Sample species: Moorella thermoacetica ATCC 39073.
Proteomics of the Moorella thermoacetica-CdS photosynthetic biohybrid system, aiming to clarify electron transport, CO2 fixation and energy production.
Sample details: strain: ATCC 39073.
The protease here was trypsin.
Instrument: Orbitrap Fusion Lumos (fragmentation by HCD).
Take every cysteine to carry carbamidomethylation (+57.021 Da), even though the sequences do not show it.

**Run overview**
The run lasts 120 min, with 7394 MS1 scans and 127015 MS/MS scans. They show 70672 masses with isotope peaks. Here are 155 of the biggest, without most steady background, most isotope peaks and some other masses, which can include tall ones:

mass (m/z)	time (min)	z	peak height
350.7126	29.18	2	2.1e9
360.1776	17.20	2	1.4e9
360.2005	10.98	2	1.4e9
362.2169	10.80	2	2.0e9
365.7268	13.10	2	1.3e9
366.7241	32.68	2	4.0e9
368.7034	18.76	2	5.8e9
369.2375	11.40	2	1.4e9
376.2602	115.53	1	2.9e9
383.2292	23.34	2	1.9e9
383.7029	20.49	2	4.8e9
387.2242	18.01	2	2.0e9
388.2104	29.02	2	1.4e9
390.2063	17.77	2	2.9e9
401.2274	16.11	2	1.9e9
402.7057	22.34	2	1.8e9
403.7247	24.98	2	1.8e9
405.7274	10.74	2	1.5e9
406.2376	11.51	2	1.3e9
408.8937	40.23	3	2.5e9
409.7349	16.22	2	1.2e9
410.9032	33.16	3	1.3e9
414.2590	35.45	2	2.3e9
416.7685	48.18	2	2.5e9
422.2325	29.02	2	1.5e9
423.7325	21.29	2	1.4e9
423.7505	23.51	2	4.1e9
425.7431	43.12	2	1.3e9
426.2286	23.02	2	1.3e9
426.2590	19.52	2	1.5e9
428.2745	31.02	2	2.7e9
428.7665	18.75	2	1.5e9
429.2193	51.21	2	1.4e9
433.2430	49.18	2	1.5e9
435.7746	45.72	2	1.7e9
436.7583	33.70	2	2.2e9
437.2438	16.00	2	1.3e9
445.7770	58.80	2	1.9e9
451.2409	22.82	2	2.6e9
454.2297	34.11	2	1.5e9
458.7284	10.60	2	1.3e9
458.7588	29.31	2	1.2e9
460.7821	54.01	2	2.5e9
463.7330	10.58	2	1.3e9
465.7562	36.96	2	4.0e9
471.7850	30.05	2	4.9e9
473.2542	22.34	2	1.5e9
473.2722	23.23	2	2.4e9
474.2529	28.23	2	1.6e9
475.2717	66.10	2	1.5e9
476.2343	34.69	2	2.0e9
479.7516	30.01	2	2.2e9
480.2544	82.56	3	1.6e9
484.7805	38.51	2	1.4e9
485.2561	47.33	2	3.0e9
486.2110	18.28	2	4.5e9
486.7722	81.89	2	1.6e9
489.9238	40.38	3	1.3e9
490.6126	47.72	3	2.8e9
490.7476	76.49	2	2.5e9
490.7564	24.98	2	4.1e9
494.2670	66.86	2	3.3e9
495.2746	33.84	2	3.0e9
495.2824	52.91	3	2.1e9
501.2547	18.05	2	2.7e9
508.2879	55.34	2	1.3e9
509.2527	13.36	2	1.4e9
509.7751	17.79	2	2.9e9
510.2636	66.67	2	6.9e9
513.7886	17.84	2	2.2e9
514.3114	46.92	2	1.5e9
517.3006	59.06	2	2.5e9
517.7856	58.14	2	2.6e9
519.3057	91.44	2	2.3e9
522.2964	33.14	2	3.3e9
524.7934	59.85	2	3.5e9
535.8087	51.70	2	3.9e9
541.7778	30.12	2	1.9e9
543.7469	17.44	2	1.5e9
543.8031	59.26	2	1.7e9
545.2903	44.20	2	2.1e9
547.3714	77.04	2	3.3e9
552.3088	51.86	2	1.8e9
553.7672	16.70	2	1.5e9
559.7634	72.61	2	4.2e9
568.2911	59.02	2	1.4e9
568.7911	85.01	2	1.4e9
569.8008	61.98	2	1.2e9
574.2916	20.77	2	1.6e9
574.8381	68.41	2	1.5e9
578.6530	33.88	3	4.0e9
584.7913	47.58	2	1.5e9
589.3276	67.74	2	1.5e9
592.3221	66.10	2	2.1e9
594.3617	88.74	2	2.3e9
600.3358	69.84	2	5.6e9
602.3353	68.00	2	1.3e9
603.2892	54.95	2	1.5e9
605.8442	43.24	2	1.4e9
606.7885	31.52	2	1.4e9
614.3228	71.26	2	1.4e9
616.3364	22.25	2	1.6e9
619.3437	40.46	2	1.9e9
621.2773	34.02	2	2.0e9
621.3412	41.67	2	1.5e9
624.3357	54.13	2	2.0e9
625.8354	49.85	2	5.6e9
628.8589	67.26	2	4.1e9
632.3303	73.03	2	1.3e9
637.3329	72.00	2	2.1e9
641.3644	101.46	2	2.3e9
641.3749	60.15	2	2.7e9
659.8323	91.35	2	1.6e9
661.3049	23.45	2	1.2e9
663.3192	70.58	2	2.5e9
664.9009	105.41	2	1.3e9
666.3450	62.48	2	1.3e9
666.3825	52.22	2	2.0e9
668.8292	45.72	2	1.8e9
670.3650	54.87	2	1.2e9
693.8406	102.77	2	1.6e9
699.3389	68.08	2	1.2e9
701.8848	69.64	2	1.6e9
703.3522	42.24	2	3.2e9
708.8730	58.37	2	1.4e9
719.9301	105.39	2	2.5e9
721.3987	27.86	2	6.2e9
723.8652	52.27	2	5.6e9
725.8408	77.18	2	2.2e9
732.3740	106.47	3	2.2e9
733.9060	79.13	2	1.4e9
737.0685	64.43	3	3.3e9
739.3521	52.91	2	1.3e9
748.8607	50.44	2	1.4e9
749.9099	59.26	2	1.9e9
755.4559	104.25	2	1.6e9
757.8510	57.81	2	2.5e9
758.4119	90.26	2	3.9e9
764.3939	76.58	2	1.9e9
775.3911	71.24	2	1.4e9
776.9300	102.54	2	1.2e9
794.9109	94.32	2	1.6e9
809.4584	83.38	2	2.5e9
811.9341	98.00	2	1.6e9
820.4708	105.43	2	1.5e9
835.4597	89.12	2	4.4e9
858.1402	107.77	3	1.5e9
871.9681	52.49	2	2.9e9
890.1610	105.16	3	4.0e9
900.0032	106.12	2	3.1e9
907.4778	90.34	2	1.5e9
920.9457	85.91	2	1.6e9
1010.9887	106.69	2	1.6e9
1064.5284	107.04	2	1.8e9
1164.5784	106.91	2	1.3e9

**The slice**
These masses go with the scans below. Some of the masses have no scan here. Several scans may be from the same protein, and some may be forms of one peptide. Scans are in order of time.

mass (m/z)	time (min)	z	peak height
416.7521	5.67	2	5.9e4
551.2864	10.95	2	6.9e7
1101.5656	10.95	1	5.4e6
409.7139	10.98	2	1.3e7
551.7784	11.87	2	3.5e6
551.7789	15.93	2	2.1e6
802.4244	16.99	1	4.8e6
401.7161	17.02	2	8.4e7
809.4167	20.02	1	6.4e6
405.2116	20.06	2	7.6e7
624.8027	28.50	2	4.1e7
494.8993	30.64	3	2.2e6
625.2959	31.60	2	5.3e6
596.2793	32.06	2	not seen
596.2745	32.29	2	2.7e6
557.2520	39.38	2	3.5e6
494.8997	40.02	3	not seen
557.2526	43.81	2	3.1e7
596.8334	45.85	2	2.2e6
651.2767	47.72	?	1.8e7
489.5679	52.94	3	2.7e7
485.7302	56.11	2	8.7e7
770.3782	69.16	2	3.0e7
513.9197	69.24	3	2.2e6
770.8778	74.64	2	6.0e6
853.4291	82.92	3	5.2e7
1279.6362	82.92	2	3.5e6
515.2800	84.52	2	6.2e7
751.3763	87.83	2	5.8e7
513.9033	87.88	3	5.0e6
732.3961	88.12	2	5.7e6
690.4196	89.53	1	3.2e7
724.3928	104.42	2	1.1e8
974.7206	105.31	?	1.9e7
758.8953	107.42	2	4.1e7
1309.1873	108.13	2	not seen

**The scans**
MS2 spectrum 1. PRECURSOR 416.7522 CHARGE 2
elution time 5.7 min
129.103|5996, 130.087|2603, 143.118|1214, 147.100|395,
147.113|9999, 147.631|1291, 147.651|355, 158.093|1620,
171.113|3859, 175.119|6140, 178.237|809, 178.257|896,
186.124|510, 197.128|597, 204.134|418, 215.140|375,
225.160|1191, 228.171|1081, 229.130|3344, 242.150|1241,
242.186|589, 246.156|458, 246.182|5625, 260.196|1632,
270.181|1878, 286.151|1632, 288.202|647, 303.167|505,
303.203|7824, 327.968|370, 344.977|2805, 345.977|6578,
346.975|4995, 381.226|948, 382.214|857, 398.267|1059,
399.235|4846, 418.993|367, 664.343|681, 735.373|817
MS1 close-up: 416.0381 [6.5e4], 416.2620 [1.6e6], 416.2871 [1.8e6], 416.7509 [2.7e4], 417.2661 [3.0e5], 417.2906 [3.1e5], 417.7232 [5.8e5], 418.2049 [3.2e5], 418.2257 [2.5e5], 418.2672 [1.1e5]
Candidate sequences: no peptide assigned

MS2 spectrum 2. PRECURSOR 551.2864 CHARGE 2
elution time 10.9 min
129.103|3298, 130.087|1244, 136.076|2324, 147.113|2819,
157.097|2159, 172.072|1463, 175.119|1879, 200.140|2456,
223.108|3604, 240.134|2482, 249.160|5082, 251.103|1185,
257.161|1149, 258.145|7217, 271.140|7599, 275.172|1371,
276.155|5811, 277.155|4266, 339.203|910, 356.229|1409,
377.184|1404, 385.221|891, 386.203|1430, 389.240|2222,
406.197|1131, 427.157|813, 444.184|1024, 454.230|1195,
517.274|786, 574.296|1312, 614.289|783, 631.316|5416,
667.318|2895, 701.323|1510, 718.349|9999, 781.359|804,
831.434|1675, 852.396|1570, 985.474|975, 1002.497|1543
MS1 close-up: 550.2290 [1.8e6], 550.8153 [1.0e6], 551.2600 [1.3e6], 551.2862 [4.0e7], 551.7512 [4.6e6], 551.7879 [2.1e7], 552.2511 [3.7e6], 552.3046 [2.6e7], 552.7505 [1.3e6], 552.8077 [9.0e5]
Candidate sequences:
#1 VGNLSGGNQQK (prob. 99%)
Source protein: Xylose import ATP-binding protein XylG (xylG, Q2RGX2)
Labelled peaks: [(129.103, "a2"), (130.087, "y1-NH3"), (147.113, "y1"), (157.097, "b2"), (172.072, "int GN"), (257.161, "y2-H2O"), (258.145, "y2-NH3"), (271.140, "b3"), (275.172, "y2"), (385.221, "y3-H2O"), (386.203, "y3-NH3"), (454.230, "b5-NH3"), (517.274, "y4"), (574.296, "y5"), (614.289, "y6-NH3"), (631.316, "y6"), (701.323, "y7-NH3"), (718.349, "y7"), (831.434, "y8"), (985.474, "y10-NH3"), (1002.497, "y10")]

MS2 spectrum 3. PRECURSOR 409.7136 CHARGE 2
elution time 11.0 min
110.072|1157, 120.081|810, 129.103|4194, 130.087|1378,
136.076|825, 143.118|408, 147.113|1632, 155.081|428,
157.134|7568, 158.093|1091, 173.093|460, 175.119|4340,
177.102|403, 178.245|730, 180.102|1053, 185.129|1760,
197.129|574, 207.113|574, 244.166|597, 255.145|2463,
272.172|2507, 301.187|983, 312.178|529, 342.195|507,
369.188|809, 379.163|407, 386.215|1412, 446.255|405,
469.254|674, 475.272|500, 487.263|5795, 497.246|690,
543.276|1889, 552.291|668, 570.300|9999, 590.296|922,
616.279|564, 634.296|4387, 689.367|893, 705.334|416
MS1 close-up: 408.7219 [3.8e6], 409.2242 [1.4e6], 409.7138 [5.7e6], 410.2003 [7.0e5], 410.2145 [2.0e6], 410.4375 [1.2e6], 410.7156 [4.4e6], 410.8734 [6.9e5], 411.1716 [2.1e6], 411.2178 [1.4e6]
Candidate sequences:
#1 ALM[+15.9949]TNPR (prob. 99%)
Source protein: Xylose import ATP-binding protein XylG (xylG, Q2RGX2)
Labelled peaks: [(157.134, "a2"), (158.093, "y1-NH3"), (175.119, "y1"), (185.129, "b2"), (255.145, "y2-NH3"), (272.172, "y2"), (369.188, "y3-NH3"), (386.215, "y3"), (469.254, "y4-H2O"), (487.263, "y4"), (570.300, "y5-CH4SO"), (634.296, "y5")]

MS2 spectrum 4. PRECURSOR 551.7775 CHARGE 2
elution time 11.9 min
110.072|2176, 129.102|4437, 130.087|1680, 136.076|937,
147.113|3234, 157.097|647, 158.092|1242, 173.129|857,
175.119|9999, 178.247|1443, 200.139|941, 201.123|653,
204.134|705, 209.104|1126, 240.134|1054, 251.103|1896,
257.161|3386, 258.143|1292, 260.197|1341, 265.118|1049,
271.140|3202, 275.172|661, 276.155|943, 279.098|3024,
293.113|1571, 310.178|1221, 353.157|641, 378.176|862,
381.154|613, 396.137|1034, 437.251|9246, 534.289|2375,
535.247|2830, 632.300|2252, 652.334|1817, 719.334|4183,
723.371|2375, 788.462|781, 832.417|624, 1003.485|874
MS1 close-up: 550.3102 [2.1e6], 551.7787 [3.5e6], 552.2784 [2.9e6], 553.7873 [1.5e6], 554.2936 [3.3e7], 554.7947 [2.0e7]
Relative to scan 2, the neutral mass is about 0.98 Da heavier. The peaks in common include scan 2's b2, b3, y1 and y2. Shifted by that mass: scan 2's y6 to 632.300, y7 to 719.334, y8 to 832.417, y10 to 1003.485.
Candidate sequences:
#1 VGNLSGGN[+0.9840]QQK (prob. 50%)
#2 VGNLSGGNQ[+0.9840]QK (prob. 40%)
Source protein: Xylose import ATP-binding protein XylG (xylG, Q2RGX2)
Labelled peaks under the best match: [(129.102, "a2"), (130.087, "y1-NH3"), (147.113, "y1"), (157.097, "b2"), (257.161, "y2-H2O"), (258.143, "y2-NH3"), (271.140, "b3"), (275.172, "y2"), (632.300, "y6"), (719.334, "y7"), (832.417, "y8"), (1003.485, "y10")]

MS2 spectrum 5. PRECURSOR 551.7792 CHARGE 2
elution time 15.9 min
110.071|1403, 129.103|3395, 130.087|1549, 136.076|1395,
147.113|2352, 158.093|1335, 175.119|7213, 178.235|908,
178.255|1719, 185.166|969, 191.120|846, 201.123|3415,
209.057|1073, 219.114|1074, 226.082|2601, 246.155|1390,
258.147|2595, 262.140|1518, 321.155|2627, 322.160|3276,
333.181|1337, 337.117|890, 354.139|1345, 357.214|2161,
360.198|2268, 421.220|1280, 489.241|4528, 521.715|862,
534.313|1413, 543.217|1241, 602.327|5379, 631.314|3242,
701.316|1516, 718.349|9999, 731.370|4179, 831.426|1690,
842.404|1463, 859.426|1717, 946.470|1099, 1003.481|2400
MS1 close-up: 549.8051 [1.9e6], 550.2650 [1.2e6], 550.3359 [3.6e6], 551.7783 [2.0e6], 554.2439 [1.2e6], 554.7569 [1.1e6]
Compared with scan 2, the neutral mass is about 0.99 Da heavier. The peaks in common include that scan's y1, y6, y7 and y8. Moved by the same mass: that scan's y10 to 1003.481.
Candidate sequences:
#1 VGN[+0.9840]LSGGNQQK (prob. 99%)
Source protein: Xylose import ATP-binding protein XylG (xylG, Q2RGX2)
Labelled peaks: [(129.103, "a2"), (130.087, "y1-NH3"), (147.113, "y1"), (258.147, "y2-NH3"), (631.314, "y6"), (701.316, "y7-NH3"), (718.349, "y7"), (831.426, "y8"), (946.470, "y9"), (1003.481, "y10")]

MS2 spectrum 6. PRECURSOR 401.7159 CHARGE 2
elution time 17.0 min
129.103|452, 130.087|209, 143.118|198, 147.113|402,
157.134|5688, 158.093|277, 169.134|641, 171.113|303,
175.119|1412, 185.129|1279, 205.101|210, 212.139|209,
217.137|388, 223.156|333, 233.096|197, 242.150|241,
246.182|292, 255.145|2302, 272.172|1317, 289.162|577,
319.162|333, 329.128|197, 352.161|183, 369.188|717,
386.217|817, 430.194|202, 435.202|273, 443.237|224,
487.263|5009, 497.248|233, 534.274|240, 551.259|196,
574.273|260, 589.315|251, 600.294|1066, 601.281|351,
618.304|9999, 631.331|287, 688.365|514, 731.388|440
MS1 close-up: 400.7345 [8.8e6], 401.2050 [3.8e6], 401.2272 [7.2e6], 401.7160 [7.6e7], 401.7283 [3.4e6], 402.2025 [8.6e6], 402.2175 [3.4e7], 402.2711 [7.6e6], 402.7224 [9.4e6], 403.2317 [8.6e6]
Relative to scan 3, this peptide measures about 16.00 Da lighter. The peaks in common include scan 3's b2, y1, y2, y3 and y4. Moved by the same mass: that scan's y5 to 618.304.
Candidate sequences:
#1 ALMTNPR (prob. 99%)
Source protein: Xylose import ATP-binding protein XylG (xylG, Q2RGX2)
Labelled peaks: [(157.134, "a2"), (158.093, "y1-NH3"), (175.119, "y1"), (185.129, "b2"), (205.101, "int MT-CO"), (233.096, "int MT"), (255.145, "y2-NH3"), (272.172, "y2"), (369.188, "y3-NH3"), (386.217, "y3"), (487.263, "y4"), (600.294, "y5-H2O"), (601.281, "y5-NH3"), (618.304, "y5"), (731.388, "y6")]

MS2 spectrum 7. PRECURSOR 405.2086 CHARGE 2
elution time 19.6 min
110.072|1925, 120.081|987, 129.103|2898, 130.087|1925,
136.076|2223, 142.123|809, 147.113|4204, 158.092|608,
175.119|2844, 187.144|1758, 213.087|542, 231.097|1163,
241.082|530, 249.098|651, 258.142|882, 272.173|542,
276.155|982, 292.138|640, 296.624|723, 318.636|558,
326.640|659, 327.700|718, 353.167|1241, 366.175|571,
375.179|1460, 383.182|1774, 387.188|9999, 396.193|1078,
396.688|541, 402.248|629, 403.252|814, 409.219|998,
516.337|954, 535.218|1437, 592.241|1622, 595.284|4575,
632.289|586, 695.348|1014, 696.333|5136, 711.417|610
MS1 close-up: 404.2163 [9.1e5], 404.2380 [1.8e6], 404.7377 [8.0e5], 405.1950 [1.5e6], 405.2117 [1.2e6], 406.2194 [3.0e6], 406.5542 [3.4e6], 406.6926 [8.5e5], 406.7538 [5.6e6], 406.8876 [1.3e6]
Candidate sequences:
#1 ITGEFSR (prob. 90%)
Source protein: Xylose import ATP-binding protein XylG (xylG, Q2RGX2)
Labelled peaks: [(120.081, "Imm-F"), (158.092, "y1-NH3"), (175.119, "y1"), (187.144, "a2"), (409.219, "y3"), (595.284, "y5"), (696.333, "y6")]

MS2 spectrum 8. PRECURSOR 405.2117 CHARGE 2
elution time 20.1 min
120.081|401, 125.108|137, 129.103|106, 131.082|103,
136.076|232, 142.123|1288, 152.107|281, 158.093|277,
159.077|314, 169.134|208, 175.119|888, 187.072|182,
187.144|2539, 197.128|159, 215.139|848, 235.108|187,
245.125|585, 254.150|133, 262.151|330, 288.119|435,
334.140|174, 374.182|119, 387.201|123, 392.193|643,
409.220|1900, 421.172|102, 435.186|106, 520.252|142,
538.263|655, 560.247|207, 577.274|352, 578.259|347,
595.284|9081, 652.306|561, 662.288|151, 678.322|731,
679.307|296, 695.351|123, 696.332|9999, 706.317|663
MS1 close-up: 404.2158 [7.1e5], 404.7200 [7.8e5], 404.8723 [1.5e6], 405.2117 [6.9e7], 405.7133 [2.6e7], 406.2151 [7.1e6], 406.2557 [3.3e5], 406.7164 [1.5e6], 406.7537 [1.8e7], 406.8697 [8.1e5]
Same precursor as scan 7 and at about the same time. Recurring here: that scan's y1, y3, y5 and y6.
Candidate sequences:
#1 ITGEFSR (prob. 99%)
Source protein: Xylose import ATP-binding protein XylG (xylG, Q2RGX2)
Labelled peaks: [(120.081, "Imm-F"), (131.082, "int TG-CO"), (158.093, "y1-NH3"), (159.077, "int TG"), (175.119, "y1"), (187.072, "int GE"), (187.144, "a2"), (197.128, "b2-H2O"), (215.139, "b2"), (235.108, "int FS"), (245.125, "y2-NH3"), (254.150, "b3-H2O"), (262.151, "y2"), (288.119, "int TGE"), (334.140, "int GEF"), (392.193, "y3-NH3"), (409.220, "y3"), (421.172, "int GEFS"), (435.186, "int TGEF"), (520.252, "y4-H2O"), (538.263, "y4"), (577.274, "y5-H2O"), (578.259, "y5-NH3"), (595.284, "y5"), (678.322, "y6-H2O"), (679.307, "y6-NH3"), (696.332, "y6")]

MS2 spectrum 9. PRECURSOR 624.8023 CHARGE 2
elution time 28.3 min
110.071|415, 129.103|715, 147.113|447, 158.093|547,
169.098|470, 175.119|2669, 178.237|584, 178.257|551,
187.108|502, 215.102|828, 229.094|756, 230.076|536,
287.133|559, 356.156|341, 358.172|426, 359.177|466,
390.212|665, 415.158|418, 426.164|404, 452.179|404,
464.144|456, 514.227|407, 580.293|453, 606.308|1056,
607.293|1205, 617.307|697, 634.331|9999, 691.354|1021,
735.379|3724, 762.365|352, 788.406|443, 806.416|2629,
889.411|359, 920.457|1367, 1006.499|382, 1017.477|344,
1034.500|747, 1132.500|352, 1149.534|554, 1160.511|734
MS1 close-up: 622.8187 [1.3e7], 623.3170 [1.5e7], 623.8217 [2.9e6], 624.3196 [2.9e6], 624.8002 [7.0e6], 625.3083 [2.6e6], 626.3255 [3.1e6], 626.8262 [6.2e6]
Candidate sequences:
#1 VDNNATPFTNR (prob. 99%)
Source protein: Phosphoribosylformylglycinamidine synthase subunit PurQ (purQ, Q2RGU4)
Labelled peaks: [(158.093, "y1-NH3"), (175.119, "y1"), (187.108, "a2"), (215.102, "b2"), (229.094, "int NN"), (230.076, "int DN"), (287.133, "int NAT"), (390.212, "y3"), (415.158, "int DNNA"), (426.164, "b4-NH3"), (514.227, "b5"), (617.307, "y5-NH3"), (634.331, "y5"), (735.379, "y6"), (788.406, "y7-H2O"), (806.416, "y7"), (920.457, "y8"), (1017.477, "y9-NH3"), (1034.500, "y9"), (1132.500, "y10-NH3"), (1149.534, "y10")]

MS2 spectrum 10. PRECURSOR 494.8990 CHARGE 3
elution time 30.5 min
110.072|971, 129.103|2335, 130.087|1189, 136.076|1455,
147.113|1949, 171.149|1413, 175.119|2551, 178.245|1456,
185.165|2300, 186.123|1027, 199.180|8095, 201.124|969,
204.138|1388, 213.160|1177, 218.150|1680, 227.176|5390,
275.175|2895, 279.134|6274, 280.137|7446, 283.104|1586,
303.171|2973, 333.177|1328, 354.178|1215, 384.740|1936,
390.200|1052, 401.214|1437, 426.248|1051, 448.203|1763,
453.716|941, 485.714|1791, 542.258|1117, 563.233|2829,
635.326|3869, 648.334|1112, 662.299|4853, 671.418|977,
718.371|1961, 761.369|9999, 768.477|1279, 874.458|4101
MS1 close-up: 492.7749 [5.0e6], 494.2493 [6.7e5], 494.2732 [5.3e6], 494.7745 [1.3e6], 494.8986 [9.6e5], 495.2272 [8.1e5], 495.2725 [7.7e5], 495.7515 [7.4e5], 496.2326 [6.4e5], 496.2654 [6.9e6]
Candidate sequences:
#1 EGNVLGM[+15.9949]MPHPER (prob. 45%)
#2 EGNVLGMM[+15.9949]PHPER (prob. 45%)
Source protein: Phosphoribosylformylglycinamidine synthase subunit PurQ (purQ, Q2RGU4)
Labelled peaks under the best match: [(110.072, "Imm-H"), (175.119, "y1"), (283.104, "b3-H2O"), (401.214, "y3"), (448.203, "y7-H2O(2+)"), (453.716, "y8-CH4SO(2+)"), (485.714, "y8(2+)"), (542.258, "y9(2+)"), (635.326, "y5")]
Further peaks fit a co-eluting peptide: ILVVDDDAK (2+), giving y1 147.113, y2 218.150, b2 227.176, y3 333.177, y5 563.233, y6 662.299, y7 761.369, y8 874.458

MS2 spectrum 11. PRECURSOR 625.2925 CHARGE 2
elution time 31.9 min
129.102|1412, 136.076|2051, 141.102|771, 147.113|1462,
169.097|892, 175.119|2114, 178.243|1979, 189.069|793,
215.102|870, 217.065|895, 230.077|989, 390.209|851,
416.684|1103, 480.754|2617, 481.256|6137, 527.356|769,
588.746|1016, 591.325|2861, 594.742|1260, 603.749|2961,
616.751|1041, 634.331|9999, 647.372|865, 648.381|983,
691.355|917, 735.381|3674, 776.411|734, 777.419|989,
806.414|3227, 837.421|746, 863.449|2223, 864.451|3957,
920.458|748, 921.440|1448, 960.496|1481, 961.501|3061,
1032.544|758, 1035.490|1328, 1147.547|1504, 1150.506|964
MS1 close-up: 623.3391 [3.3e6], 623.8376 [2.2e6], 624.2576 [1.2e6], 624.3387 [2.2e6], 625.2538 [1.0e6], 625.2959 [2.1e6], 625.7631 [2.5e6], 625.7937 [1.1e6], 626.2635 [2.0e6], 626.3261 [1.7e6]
Relative to scan 9, the neutral mass is about 0.98 Da heavier. Shared peaks include that scan's b2, y1, y3, y5, y6, y7 and y8. Shifted by that mass: scan 9's y9 to 1035.490, y10 to 1150.506.
Candidate sequences:
#1 VDN[+0.9840]NATPFTNR (prob. 55%)
#2 VDNN[+0.9840]ATPFTNR (prob. 45%)
Source protein: Phosphoribosylformylglycinamidine synthase subunit PurQ (purQ, Q2RGU4)
Labelled peaks under the best match: [(175.119, "y1"), (215.102, "b2"), (390.209, "y3"), (634.331, "y5"), (735.381, "y6"), (806.414, "y7"), (920.458, "y8"), (1035.490, "y9"), (1150.506, "y10")]

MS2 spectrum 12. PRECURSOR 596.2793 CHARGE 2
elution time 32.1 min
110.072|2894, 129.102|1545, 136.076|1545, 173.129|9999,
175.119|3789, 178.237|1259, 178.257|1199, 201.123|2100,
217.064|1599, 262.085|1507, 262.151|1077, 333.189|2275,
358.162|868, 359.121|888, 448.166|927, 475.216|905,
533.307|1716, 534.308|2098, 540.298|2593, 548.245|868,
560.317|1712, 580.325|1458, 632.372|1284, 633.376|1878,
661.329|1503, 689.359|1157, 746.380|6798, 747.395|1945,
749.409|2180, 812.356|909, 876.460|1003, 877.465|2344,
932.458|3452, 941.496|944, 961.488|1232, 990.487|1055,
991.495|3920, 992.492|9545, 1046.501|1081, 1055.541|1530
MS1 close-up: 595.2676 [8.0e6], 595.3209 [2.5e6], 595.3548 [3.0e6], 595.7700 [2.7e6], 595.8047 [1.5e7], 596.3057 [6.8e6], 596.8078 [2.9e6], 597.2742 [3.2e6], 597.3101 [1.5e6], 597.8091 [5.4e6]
Candidate sequences:
#1 CAEGILGGSDGR (prob. 90%)
Source protein: Phosphoribosylformylglycinamidine synthase subunit PurQ (purQ, Q2RGU4)
Labelled peaks: [(175.119, "y1"), (548.245, "y6"), (661.329, "y7")]
Further peaks fit a co-eluting peptide: M[+15.9949]NWGEQVASR (2+), giving b2 262.085, y2 262.151, y3 333.189, b3 448.166, y5 560.317, y6 689.359, y7 746.380, y8 932.458, y9 1046.501

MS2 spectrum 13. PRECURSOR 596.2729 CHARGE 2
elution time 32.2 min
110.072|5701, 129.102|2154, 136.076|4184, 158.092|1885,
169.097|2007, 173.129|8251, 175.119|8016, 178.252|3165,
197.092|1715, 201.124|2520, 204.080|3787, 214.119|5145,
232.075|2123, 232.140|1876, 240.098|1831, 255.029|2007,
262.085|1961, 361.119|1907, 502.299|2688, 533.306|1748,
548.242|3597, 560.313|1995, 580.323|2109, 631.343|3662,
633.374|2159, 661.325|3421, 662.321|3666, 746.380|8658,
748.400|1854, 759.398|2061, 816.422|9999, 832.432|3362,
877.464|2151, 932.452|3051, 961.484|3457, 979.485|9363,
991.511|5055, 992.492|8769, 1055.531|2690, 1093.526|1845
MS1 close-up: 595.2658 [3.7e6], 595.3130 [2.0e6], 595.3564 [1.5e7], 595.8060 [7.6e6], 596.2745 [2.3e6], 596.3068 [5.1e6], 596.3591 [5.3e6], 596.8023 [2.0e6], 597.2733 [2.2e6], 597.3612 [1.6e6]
The same precursor as scan 12 and at about the same time. The peaks in common include scan 12's y1, y6 and y7.
Candidate sequences:
#1 CAEGILGGSDGR (prob. 99%)
Source protein: Phosphoribosylformylglycinamidine synthase subunit PurQ (purQ, Q2RGU4)
Labelled peaks: [(158.092, "y1-NH3"), (175.119, "y1"), (204.080, "a2"), (232.075, "b2"), (232.140, "y2"), (361.119, "b3"), (548.242, "y6"), (661.325, "y7")]
Further peaks fit a co-eluting peptide: VNYGQEVVER (2+), giving b2 214.119, y4 502.299, y5 631.343, y6 759.398, y7 816.422, y8 979.485, y9 1093.526

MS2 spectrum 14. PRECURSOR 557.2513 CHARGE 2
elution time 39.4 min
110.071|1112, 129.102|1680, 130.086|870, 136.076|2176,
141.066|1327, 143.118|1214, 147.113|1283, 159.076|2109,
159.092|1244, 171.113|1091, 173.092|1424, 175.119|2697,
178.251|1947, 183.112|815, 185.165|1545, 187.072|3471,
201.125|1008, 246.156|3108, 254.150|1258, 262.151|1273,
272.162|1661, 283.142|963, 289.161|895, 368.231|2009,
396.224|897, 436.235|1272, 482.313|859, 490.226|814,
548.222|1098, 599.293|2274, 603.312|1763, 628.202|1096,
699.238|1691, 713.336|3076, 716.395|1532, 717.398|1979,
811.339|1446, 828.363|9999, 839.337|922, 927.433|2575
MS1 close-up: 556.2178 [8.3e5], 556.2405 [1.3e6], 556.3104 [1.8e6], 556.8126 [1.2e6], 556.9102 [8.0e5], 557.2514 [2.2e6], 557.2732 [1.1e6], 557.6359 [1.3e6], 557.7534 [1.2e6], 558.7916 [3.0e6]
Candidate sequences:
#1 GEVDNYFNR (prob. 99%)
Source protein: DUF1648 domain-containing protein (Moth_2085, Q2RGR1)
Labelled peaks: [(136.076, "Imm-Y"), (159.076, "a2"), (175.119, "y1"), (187.072, "b2"), (289.161, "y2"), (436.235, "y3"), (599.293, "y4"), (713.336, "y5"), (811.339, "y6-NH3"), (828.363, "y6"), (927.433, "y7")]

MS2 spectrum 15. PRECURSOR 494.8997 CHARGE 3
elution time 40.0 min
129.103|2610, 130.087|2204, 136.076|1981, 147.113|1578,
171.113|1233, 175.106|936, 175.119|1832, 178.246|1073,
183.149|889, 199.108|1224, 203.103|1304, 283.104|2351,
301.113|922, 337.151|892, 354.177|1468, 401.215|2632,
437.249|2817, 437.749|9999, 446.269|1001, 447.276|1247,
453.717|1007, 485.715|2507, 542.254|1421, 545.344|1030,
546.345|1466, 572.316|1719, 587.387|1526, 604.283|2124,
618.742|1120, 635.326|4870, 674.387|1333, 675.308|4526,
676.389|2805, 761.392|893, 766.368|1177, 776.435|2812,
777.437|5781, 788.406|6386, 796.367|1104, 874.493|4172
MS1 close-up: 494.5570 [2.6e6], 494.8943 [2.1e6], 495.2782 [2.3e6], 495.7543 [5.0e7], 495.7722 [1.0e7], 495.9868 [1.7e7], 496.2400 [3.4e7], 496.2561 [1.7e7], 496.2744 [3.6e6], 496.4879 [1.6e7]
Candidate sequences:
#1 EGNVLGM[+15.9949]MPHPER (prob. 95%)
Source protein: Phosphoribosylformylglycinamidine synthase subunit PurQ (purQ, Q2RGU4)
Labelled peaks: [(175.119, "y1"), (283.104, "b3-H2O"), (301.113, "b3"), (401.215, "y3"), (453.717, "y8-CH4SO(2+)"), (485.715, "y8(2+)"), (542.254, "y9(2+)"), (635.326, "y5"), (766.368, "y6")]

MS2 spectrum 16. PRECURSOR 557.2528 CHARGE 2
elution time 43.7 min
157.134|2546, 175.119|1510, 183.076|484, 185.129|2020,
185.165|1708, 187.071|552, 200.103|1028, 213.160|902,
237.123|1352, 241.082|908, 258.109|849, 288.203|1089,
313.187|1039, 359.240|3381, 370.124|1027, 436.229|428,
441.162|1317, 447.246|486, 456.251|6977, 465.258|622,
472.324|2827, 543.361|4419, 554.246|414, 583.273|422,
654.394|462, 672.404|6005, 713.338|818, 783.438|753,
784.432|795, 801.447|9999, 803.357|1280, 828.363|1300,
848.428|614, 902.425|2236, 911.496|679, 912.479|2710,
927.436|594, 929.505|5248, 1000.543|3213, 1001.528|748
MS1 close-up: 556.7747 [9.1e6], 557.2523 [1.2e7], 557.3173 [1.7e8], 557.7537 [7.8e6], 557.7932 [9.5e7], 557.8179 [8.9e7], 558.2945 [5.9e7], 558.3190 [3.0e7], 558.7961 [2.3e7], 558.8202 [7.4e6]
Same precursor as scan 14, but 4 min later. Recurring here: scan 14's b2, y1, y3, y5, y6 and y7.
Candidate sequences:
#1 GEVDNYFNR (prob. 90%)
Source protein: DUF1648 domain-containing protein (Moth_2085, Q2RGR1)
Labelled peaks: [(175.119, "y1"), (187.071, "b2"), (436.229, "y3"), (713.338, "y5"), (828.363, "y6"), (927.436, "y7")]
Further peaks fit a co-eluting peptide: LAQEEALALR (2+), giving b2 185.129, y2 288.203, b3 313.187, y3 359.240, y4 472.324, y5 543.361, y6 672.404, y7 801.447, y8 929.505, y9 1000.543

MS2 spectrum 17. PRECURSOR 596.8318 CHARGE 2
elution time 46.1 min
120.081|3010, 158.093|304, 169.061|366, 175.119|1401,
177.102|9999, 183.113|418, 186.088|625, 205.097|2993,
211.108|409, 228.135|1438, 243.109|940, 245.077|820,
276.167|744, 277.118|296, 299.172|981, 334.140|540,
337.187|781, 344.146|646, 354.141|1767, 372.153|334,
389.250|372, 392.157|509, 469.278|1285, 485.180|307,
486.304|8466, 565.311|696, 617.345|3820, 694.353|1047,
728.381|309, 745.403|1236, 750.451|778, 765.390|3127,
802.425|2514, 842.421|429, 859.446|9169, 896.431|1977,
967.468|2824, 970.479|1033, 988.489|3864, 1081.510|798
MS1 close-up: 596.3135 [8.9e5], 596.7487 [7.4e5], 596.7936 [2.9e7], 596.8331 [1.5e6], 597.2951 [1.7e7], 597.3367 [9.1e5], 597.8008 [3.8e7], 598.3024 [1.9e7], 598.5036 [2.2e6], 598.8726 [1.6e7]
Candidate sequences:
#1 DEVVPLAPAPGK (prob. 45%)
#2 VQKAIDQAYR at M+1 (prob. 5%)
Source protein: YceG-like family protein (Moth_0796, Q2RKC5), if the peptide is right
Labelled peaks under the best match: [(245.077, "b2"), (344.146, "b3"), (469.278, "y5"), (750.451, "y8")]
Further peaks fit a co-eluting peptide: GFEGGQMPLTR (2+), giving y1 175.119, b2 205.097, y2 276.167, b3 334.140, y3 389.250, y4 486.304, y5 617.345, y6 745.403, y7 802.425, y8 859.446, y9 988.489

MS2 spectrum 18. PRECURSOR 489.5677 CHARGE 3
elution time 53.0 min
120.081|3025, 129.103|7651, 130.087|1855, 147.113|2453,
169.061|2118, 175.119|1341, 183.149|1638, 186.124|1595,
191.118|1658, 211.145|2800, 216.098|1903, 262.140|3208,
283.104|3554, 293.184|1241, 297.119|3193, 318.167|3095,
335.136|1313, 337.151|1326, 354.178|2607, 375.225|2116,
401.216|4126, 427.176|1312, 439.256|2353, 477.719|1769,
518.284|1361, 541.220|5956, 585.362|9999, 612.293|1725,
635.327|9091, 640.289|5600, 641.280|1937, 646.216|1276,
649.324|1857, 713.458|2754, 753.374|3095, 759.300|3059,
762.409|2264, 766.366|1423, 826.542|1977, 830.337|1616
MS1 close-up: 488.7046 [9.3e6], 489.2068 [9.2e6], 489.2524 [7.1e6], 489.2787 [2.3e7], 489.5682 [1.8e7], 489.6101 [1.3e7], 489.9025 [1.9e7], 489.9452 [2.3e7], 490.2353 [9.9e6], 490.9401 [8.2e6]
Against scan 15, the neutral mass is about 16.00 Da lighter. Recurring here: that scan's y1, y3, y5 and y6. Shifted by that mass, divided by the ion's charge: that scan's y8(2+) to 477.719.
Candidate sequences:
#1 EGNVLGMMPHPER (prob. 90%)
Source protein: Phosphoribosylformylglycinamidine synthase subunit PurQ (purQ, Q2RGU4)
Labelled peaks: [(169.061, "b2-H2O"), (175.119, "y1"), (283.104, "b3-H2O"), (318.167, "y5(2+)"), (401.216, "y3"), (477.719, "y8(2+)"), (635.327, "y5"), (766.366, "y6")]

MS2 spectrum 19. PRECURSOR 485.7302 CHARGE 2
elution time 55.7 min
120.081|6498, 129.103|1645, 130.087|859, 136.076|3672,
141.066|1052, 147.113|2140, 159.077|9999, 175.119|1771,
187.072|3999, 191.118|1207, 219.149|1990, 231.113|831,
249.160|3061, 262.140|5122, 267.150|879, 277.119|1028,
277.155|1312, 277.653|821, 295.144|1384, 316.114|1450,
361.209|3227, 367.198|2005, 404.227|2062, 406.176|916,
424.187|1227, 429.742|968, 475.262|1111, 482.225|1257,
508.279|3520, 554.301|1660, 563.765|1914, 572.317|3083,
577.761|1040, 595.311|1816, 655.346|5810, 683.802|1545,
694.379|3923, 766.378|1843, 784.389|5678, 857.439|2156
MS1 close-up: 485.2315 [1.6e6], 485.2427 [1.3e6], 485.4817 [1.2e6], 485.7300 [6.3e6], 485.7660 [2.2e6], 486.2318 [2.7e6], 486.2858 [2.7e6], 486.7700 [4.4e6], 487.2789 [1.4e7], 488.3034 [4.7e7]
Candidate sequences:
#1 DAEFFVDK (prob. 99%)
Source protein: Xylose import ATP-binding protein XylG (xylG, Q2RGX2)
Labelled peaks: [(120.081, "Imm-F"), (129.103, "y1-H2O"), (130.087, "y1-NH3"), (147.113, "y1"), (159.077, "a2"), (187.072, "b2"), (262.140, "y2"), (267.150, "int FF-CO"), (277.119, "int EF"), (295.144, "int FF"), (316.114, "b3"), (361.209, "y3"), (406.176, "int EFF-H2O"), (424.187, "int EFF"), (508.279, "y4"), (655.346, "y5"), (766.378, "y6-H2O"), (784.389, "y6")]
Further peaks fit a co-eluting peptide: IYVLDYGK (2+), giving b2 277.155, y3 367.198, y4 482.225, y5 595.311, y6 694.379, y7 857.439

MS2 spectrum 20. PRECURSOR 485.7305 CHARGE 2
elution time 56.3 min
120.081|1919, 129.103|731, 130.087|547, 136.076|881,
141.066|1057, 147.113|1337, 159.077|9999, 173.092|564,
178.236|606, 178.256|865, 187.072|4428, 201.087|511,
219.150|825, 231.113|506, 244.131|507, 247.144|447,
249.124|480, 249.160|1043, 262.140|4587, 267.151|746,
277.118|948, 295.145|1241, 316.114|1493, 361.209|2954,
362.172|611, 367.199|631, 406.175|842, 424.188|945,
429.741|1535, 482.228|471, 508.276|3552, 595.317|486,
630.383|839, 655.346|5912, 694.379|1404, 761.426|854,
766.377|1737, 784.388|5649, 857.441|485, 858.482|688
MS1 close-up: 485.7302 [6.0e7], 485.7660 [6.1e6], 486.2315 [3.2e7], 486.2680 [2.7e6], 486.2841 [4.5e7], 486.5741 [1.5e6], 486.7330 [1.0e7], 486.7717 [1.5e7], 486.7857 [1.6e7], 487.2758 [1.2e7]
The same precursor as scan 19. Recurring here: that scan's b2, b3, y1, y2, y3, y4, y5 and y6.
Candidate sequences:
#1 DAEFFVDK (prob. 99%)
Source protein: Xylose import ATP-binding protein XylG (xylG, Q2RGX2)
Labelled peaks: [(120.081, "Imm-F"), (129.103, "y1-H2O"), (130.087, "y1-NH3"), (147.113, "y1"), (159.077, "a2"), (173.092, "int AE-CO"), (187.072, "b2"), (201.087, "int AE"), (219.150, "int FV-CO"), (244.131, "y2-H2O"), (247.144, "int FV"), (249.124, "int EF-CO"), (262.140, "y2"), (267.151, "int FF-CO"), (277.118, "int EF"), (295.145, "int FF"), (316.114, "b3"), (361.209, "y3"), (362.172, "int FVD"), (406.175, "int EFF-H2O"), (424.188, "int EFF"), (508.276, "y4"), (655.346, "y5"), (766.377, "y6-H2O"), (784.388, "y6")]
Further peaks fit a co-eluting peptide: IYVLDYGK (2+), giving y3 367.199, y4 482.228, y6 694.379, y7 857.441

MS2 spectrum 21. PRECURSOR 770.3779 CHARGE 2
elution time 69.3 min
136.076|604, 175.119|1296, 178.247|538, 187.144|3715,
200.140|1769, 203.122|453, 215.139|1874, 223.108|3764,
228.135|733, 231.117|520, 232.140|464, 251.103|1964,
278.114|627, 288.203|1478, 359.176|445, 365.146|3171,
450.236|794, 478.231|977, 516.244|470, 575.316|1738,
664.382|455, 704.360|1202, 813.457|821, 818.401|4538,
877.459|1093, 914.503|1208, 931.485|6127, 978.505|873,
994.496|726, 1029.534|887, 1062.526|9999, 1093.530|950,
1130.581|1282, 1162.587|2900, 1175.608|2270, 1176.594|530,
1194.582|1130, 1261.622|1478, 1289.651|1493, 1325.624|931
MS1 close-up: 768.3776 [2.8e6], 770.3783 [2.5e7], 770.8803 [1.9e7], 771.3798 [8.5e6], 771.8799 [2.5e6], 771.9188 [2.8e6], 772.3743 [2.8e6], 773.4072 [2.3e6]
Candidate sequences:
#1 SYNIMLNESAEIR (prob. 99%)
Source protein: Xylose import ATP-binding protein XylG (xylG, Q2RGX2)
Labelled peaks: [(136.076, "Imm-Y"), (175.119, "y1"), (200.140, "int NI-CO"), (223.108, "a2"), (228.135, "int NI"), (251.103, "b2"), (278.114, "int YN"), (288.203, "y2"), (359.176, "int NIM"), (365.146, "b3"), (450.236, "a4"), (478.231, "b4"), (575.316, "y5"), (704.360, "y6"), (818.401, "y7"), (931.485, "y8"), (1062.526, "y9"), (1175.608, "y10"), (1289.651, "y11")]

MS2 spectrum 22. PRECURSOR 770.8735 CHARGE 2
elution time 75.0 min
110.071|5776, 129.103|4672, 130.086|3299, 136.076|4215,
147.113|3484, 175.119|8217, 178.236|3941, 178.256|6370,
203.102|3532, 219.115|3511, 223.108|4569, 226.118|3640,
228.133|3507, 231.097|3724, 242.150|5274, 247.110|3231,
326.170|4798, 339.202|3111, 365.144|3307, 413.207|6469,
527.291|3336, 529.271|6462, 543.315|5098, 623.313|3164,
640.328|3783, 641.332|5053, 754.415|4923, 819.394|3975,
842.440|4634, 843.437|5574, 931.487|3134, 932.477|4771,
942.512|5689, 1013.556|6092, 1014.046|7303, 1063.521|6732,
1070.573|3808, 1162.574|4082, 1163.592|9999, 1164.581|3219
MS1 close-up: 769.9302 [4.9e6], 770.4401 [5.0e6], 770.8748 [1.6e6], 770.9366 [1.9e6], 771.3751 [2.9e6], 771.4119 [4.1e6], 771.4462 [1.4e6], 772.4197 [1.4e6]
Against scan 21, this peptide measures about 0.99 Da heavier. Shared peaks include scan 21's b3 and y1. Moved by the same mass: that scan's y7 to 819.394, y8 to 932.477, y9 to 1063.521.
Candidate sequences:
#1 SYNIMLN[+0.9840]ESAEIR (prob. 65%)
Source protein: Xylose import ATP-binding protein XylG (xylG, Q2RGX2), if the peptide is right
Labelled peaks: [(136.076, "Imm-Y"), (175.119, "y1"), (223.108, "a2"), (365.144, "b3"), (819.394, "y7"), (932.477, "y8"), (1063.521, "y9")]

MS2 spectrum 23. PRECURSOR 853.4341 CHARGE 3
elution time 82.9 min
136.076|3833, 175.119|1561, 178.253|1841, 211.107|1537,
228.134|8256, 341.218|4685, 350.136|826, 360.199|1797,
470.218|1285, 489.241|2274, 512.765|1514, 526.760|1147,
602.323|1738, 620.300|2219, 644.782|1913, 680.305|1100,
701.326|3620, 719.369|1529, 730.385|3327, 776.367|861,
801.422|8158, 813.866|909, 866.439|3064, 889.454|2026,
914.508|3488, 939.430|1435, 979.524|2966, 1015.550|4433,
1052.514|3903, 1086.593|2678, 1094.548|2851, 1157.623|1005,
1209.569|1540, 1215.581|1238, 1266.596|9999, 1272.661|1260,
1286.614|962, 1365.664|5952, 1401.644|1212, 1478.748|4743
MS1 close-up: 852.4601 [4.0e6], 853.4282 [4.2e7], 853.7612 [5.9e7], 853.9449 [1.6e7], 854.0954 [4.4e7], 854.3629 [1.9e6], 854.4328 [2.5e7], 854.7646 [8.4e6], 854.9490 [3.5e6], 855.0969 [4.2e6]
Candidate sequences:
#1 IPIAHGEGNYYADAATLAQLEANR (prob. 90%)
Source protein: Phosphoribosylformylglycinamidine synthase subunit PurQ (purQ, Q2RGU4)
Labelled peaks: [(136.076, "Imm-Y"), (175.119, "y1"), (350.136, "int YAD"), (360.199, "y3"), (489.241, "y4"), (526.760, "b10(2+)"), (602.323, "y5"), (701.326, "b13(2+)"), (730.385, "y6"), (801.422, "y7"), (889.454, "b9"), (914.508, "y8"), (1015.550, "y9"), (1052.514, "b10"), (1086.593, "y10"), (1157.623, "y11"), (1215.581, "b11"), (1272.661, "y12"), (1286.614, "b12"), (1401.644, "b13")]
Further peaks fit a co-eluting peptide: VQLVGDDLFVTNTER (2+), giving b2 228.134, b3 341.218, y5 620.300, y6 719.369, y7 866.439, y8 979.524, y9 1094.548, y10 1209.569, y11 1266.596, y12 1365.664, y13 1478.748

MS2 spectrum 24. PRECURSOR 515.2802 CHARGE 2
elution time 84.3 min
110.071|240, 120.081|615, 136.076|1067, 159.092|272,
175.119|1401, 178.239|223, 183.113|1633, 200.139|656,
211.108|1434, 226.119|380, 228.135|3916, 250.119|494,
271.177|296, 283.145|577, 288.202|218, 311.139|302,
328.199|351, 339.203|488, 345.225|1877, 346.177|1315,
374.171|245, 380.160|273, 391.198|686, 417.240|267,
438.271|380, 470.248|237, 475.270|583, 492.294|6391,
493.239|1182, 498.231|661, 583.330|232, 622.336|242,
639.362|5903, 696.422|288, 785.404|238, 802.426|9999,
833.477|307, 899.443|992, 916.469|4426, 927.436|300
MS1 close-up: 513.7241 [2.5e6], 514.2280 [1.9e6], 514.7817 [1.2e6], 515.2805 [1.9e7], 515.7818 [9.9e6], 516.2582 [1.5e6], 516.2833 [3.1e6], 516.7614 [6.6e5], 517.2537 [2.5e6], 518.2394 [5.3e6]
Candidate sequences:
#1 LNYFFGIR (prob. 99%)
Source protein: DUF1648 domain-containing protein (Moth_2085, Q2RGR1)
Labelled peaks: [(120.081, "Imm-F"), (136.076, "Imm-Y"), (175.119, "y1"), (200.139, "a2"), (211.108, "b2-NH3"), (228.135, "b2"), (271.177, "y2-NH3"), (283.145, "int YF-CO"), (288.202, "y2"), (311.139, "int YF"), (328.199, "y3-NH3"), (345.225, "y3"), (374.171, "b3-NH3"), (391.198, "b3"), (475.270, "y4-NH3"), (492.294, "y4"), (622.336, "y5-NH3"), (639.362, "y5"), (785.404, "y6-NH3"), (802.426, "y6"), (899.443, "y7-NH3"), (916.469, "y7")]

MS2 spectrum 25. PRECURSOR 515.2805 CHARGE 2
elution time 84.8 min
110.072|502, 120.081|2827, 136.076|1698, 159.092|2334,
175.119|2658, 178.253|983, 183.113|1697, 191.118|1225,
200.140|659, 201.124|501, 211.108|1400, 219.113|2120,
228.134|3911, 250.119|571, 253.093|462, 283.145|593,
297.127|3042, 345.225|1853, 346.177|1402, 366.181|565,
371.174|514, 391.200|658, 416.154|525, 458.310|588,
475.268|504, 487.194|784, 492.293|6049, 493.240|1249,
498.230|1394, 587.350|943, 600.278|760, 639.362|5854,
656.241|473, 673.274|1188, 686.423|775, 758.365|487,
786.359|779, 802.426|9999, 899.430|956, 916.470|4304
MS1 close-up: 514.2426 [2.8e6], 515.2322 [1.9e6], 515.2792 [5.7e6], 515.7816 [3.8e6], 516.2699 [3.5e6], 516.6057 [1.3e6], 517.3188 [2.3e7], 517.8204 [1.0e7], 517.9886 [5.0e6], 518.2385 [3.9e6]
Same precursor as scan 24. The peaks in common include scan 24's b2, b3, y1, y3, y4, y5, y6 and y7.
Candidate sequences:
#1 LNYFFGIR (prob. 99%)
Source protein: DUF1648 domain-containing protein (Moth_2085, Q2RGR1)
Labelled peaks: [(120.081, "Imm-F"), (136.076, "Imm-Y"), (175.119, "y1"), (200.140, "a2"), (211.108, "b2-NH3"), (228.134, "b2"), (345.225, "y3"), (391.200, "b3"), (475.268, "y4-NH3"), (492.293, "y4"), (639.362, "y5"), (802.426, "y6"), (916.470, "y7")]

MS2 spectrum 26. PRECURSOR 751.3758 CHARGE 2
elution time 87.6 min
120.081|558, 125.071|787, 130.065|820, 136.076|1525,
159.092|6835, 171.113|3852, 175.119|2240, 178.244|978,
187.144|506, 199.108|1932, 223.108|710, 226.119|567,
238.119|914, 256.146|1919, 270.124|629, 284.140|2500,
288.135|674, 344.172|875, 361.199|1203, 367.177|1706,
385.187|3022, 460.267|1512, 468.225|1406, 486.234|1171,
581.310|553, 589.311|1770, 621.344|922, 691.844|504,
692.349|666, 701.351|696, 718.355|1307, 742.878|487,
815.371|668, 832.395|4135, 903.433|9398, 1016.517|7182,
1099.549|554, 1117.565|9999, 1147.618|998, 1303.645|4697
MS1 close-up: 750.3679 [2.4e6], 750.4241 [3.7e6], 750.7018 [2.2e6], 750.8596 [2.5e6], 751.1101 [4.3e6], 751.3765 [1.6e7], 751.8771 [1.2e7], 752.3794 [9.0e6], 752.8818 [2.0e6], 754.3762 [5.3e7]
Candidate sequences:
#1 TPWTLANEEVWR (prob. 99%)
Source protein: DUF1648 domain-containing protein (Moth_2085, Q2RGR1)
Labelled peaks: [(159.092, "Imm-W"), (171.113, "a2"), (175.119, "y1"), (199.108, "b2"), (256.146, "int PW-CO"), (270.124, "int WT-H2O"), (284.140, "int PW"), (288.135, "int WT"), (344.172, "y2-NH3"), (361.199, "y2"), (367.177, "b3-H2O"), (385.187, "b3"), (460.267, "y3"), (468.225, "b4-H2O"), (486.234, "b4"), (581.310, "b5-H2O"), (589.311, "y4"), (691.844, "y11-H2O(2+)"), (692.349, "y11-H2O(2+)+i"), (718.355, "y5"), (815.371, "y6-NH3"), (832.395, "y6"), (903.433, "y7"), (1016.517, "y8"), (1099.549, "y9-H2O"), (1117.565, "y9"), (1303.645, "y10")]

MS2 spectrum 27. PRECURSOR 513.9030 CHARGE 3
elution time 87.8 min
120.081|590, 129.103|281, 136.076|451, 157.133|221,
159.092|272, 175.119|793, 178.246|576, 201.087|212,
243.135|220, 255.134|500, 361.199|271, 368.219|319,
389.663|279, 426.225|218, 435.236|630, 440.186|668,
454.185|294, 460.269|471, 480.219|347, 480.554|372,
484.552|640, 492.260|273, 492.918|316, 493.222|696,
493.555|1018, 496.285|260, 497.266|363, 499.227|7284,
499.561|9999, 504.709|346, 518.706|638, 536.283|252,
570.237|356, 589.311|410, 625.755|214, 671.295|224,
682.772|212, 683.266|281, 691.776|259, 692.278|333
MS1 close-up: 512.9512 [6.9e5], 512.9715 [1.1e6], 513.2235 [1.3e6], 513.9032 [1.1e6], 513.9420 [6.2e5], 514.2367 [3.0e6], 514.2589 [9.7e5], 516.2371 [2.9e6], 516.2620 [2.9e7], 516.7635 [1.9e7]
Candidate sequences:
#1 TPWTLANEEVWR and a calcium ion in place of two protons (+37.947 Da), position not fixed by the fragments (prob. 40%)
Source protein: DUF1648 domain-containing protein (Moth_2085, Q2RGR1), if the peptide is right
Labelled peaks: [(159.092, "Imm-W"), (175.119, "y1"), (361.199, "y2"), (460.269, "y3"), (480.219, "y11(3+)"), (480.554, "y11(3+)+i"), (589.311, "y4"), (671.295, "y10(2+)")]

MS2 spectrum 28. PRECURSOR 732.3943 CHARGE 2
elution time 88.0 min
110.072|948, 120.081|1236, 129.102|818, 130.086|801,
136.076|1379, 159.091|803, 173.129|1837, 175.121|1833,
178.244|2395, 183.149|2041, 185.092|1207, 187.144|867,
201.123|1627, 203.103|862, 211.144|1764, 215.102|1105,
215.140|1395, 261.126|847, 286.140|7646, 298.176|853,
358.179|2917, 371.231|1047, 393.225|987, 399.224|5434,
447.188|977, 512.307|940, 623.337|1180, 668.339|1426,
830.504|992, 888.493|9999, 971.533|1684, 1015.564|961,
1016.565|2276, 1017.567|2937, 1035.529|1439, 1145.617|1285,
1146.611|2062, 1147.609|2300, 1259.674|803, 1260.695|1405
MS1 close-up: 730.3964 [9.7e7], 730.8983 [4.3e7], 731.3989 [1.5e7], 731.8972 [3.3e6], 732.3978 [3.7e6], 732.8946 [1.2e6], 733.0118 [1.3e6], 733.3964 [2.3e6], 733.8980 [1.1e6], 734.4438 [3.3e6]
Candidate sequences:
#1 FAPIM[+15.9949]PAVIDFAR (prob. 90%)
Source protein: Phosphoribosylformylglycinamidine synthase subunit PurQ (purQ, Q2RGU4)
Labelled peaks: [(120.081, "Imm-F"), (175.121, "y1"), (358.179, "int PIM[+15.9949]"), (393.225, "y3"), (399.224, "int AVID"), (623.337, "y11(2+)"), (888.493, "y8"), (971.533, "y9-CH4SO"), (1035.529, "y9")]

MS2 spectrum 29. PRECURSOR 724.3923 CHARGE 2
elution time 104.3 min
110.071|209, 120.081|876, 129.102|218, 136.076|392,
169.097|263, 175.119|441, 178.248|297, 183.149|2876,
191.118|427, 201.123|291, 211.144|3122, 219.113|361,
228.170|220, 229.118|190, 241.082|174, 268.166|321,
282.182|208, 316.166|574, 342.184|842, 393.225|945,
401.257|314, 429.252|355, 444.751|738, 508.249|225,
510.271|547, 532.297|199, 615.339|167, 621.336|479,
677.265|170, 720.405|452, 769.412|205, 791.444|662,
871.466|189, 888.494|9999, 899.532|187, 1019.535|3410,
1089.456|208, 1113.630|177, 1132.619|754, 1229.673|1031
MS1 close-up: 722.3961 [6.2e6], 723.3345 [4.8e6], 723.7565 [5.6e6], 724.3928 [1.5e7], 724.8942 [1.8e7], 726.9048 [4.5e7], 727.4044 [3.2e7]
Relative to scan 28, this peptide measures about 16.00 Da lighter. Shared peaks include scan 28's y1, y3 and y8. Shifted by that mass, divided by the ion's charge: that scan's y9 to 1019.535, y11(2+) to 615.339.
Candidate sequences:
#1 FAPIMPAVIDFAR (prob. 99%)
Source protein: Phosphoribosylformylglycinamidine synthase subunit PurQ (purQ, Q2RGU4)
Labelled peaks: [(120.081, "Imm-F"), (169.097, "int AP"), (175.119, "y1"), (183.149, "int PI-CO"), (191.118, "a2"), (201.123, "int ID-CO"), (211.144, "int PI"), (219.113, "b2"), (229.118, "int ID"), (268.166, "int PAV"), (282.182, "int API"), (316.166, "b3"), (342.184, "int PIM"), (393.225, "y3"), (401.257, "a4"), (429.252, "b4"), (444.751, "y8(2+)"), (508.249, "y4"), (510.271, "y9(2+)"), (615.339, "y11(2+)"), (621.336, "y5"), (720.405, "y6"), (791.444, "y7"), (871.466, "y8-NH3"), (888.494, "y8"), (1019.535, "y9"), (1132.619, "y10"), (1229.673, "y11")]

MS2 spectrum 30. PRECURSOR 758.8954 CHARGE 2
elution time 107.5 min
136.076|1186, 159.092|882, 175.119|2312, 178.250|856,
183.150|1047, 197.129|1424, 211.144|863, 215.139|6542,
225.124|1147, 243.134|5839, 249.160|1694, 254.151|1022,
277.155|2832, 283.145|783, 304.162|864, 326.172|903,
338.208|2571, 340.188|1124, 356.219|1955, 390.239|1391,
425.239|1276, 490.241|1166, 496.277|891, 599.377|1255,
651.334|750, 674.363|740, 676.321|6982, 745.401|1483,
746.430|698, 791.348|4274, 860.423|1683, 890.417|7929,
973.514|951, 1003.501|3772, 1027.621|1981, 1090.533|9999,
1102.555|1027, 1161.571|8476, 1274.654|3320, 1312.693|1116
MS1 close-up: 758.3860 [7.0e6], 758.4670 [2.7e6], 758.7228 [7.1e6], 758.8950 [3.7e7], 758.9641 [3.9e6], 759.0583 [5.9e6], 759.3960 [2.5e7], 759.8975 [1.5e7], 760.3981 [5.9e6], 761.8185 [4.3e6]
Candidate sequences:
#1 ELLASIVDWWER (prob. 99%)
Source protein: Phosphoribosylformylglycinamidine synthase subunit PurQ (purQ, Q2RGU4)
Labelled peaks: [(159.092, "Imm-W"), (175.119, "y1"), (215.139, "a2"), (225.124, "b2-H2O"), (243.134, "b2"), (304.162, "y2"), (338.208, "b3-H2O"), (356.219, "b3"), (490.241, "y3"), (496.277, "b5-H2O"), (676.321, "y4"), (791.348, "y5"), (890.417, "y6"), (1003.501, "y7"), (1090.533, "y8"), (1161.571, "y9"), (1274.654, "y10")]

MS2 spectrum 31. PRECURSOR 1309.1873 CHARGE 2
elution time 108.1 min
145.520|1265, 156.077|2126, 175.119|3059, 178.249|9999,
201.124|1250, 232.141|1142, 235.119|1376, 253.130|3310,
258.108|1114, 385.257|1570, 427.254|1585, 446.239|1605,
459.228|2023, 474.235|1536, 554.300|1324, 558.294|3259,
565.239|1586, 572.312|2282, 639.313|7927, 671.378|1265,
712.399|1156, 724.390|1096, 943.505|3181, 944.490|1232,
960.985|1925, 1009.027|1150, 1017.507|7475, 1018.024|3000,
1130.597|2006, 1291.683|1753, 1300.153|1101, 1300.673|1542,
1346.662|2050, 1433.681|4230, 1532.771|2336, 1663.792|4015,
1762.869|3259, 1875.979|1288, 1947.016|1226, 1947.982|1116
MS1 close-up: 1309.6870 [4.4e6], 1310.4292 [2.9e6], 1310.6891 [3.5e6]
Candidate sequences:
#1 SLVSQGVAIVMVSSELPEILGMSDR (prob. 99%)
Source protein: Xylose import ATP-binding protein XylG (xylG, Q2RGX2)
Labelled peaks: [(175.119, "y1"), (201.124, "b2"), (554.300, "b6-H2O"), (565.239, "y5"), (572.312, "b6"), (671.378, "b7"), (724.390, "b8-H2O"), (1017.507, "y9"), (1130.597, "y10"), (1300.153, "p-H2O(2+)"), (1300.673, "p-NH3(2+)"), (1346.662, "y12"), (1433.681, "y13"), (1532.771, "y14"), (1663.792, "y15"), (1762.869, "y16"), (1875.979, "y17"), (1947.016, "y18")]

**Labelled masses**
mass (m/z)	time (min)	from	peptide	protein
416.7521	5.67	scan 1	unassigned	-
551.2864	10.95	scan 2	VGNLSGGNQQK	xylG
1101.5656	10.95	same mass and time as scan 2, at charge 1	VGNLSGGNQQK	xylG
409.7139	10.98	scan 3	ALM[+15.9949]TNPR	xylG
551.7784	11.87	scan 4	VGNLSGGN[+0.9840]QQK (site uncertain)	xylG
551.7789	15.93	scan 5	VGN[+0.9840]LSGGNQQK	xylG
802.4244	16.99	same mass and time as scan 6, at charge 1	ALMTNPR	xylG
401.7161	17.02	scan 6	ALMTNPR	xylG
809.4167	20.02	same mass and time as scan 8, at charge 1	ITGEFSR	xylG
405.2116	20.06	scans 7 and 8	ITGEFSR	xylG
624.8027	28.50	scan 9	VDNNATPFTNR	purQ
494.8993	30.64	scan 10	EGNVLGM[+15.9949]MPHPER (site uncertain)	purQ
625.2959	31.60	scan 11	VDN[+0.9840]NATPFTNR (site uncertain)	purQ
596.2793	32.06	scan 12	CAEGILGGSDGR	purQ
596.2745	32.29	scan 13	CAEGILGGSDGR	purQ
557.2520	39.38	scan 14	GEVDNYFNR	DUF1648 domain-containing protein (Q2RGR1)
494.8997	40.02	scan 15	EGNVLGM[+15.9949]MPHPER	purQ
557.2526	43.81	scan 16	GEVDNYFNR	DUF1648 domain-containing protein (Q2RGR1)
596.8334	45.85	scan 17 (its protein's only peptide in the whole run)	DEVVPLAPAPGK (only a guess)	YceG-like family protein (Q2RKC5), if the peptide is right (rests on one peptide)
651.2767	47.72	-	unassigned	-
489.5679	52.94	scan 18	EGNVLGMMPHPER	purQ
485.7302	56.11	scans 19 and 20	DAEFFVDK	xylG
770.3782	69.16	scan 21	SYNIMLNESAEIR	xylG
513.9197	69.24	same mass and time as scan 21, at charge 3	SYNIMLNESAEIR	xylG
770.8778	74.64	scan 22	SYNIMLN[+0.9840]ESAEIR (uncertain)	xylG, if the peptide is right
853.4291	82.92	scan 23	IPIAHGEGNYYADAATLAQLEANR	purQ
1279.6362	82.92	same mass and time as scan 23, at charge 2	IPIAHGEGNYYADAATLAQLEANR	purQ
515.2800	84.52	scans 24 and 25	LNYFFGIR	DUF1648 domain-containing protein (Q2RGR1)
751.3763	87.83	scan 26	TPWTLANEEVWR	DUF1648 domain-containing protein (Q2RGR1)
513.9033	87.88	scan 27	TPWTLANEEVWR + a calcium ion in place of two protons (+37.947 Da) (site open) (only a guess)	DUF1648 domain-containing protein (Q2RGR1), if the peptide is right
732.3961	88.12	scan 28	FAPIM[+15.9949]PAVIDFAR	purQ
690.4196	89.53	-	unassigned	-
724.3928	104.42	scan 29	FAPIMPAVIDFAR	purQ
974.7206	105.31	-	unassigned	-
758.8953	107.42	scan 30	ELLASIVDWWER	purQ
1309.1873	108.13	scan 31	SLVSQGVAIVMVSSELPEILGMSDR	xylG

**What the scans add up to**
- Scans 2, 3, 4, 5, 6, 7, 8, 19, 20, 21 and 31: 6 peptides of Xylose import ATP-binding protein XylG (xylG, Q2RGX2). These scans cover residues 370-390, 402-412, 418-424, 449-473 and 482-488 of its 504 residues. Scan 22 may belong here too.
- Scans 9, 10, 11, 12, 13, 15, 18, 23, 28, 29 and 30: 6 peptides of Phosphoribosylformylglycinamidine synthase subunit PurQ (purQ, Q2RGU4). These scans cover residues 65-77, 119-129, 138-161 and 194-230 of its 236 residues.
- Scans 14, 16, 24, 25 and 26: 3 peptides of DUF1648 domain-containing protein (Moth_2085, Q2RGR1). These scans cover residues 48-56 and 148-167 of its 223 residues. Scan 27 may belong here too.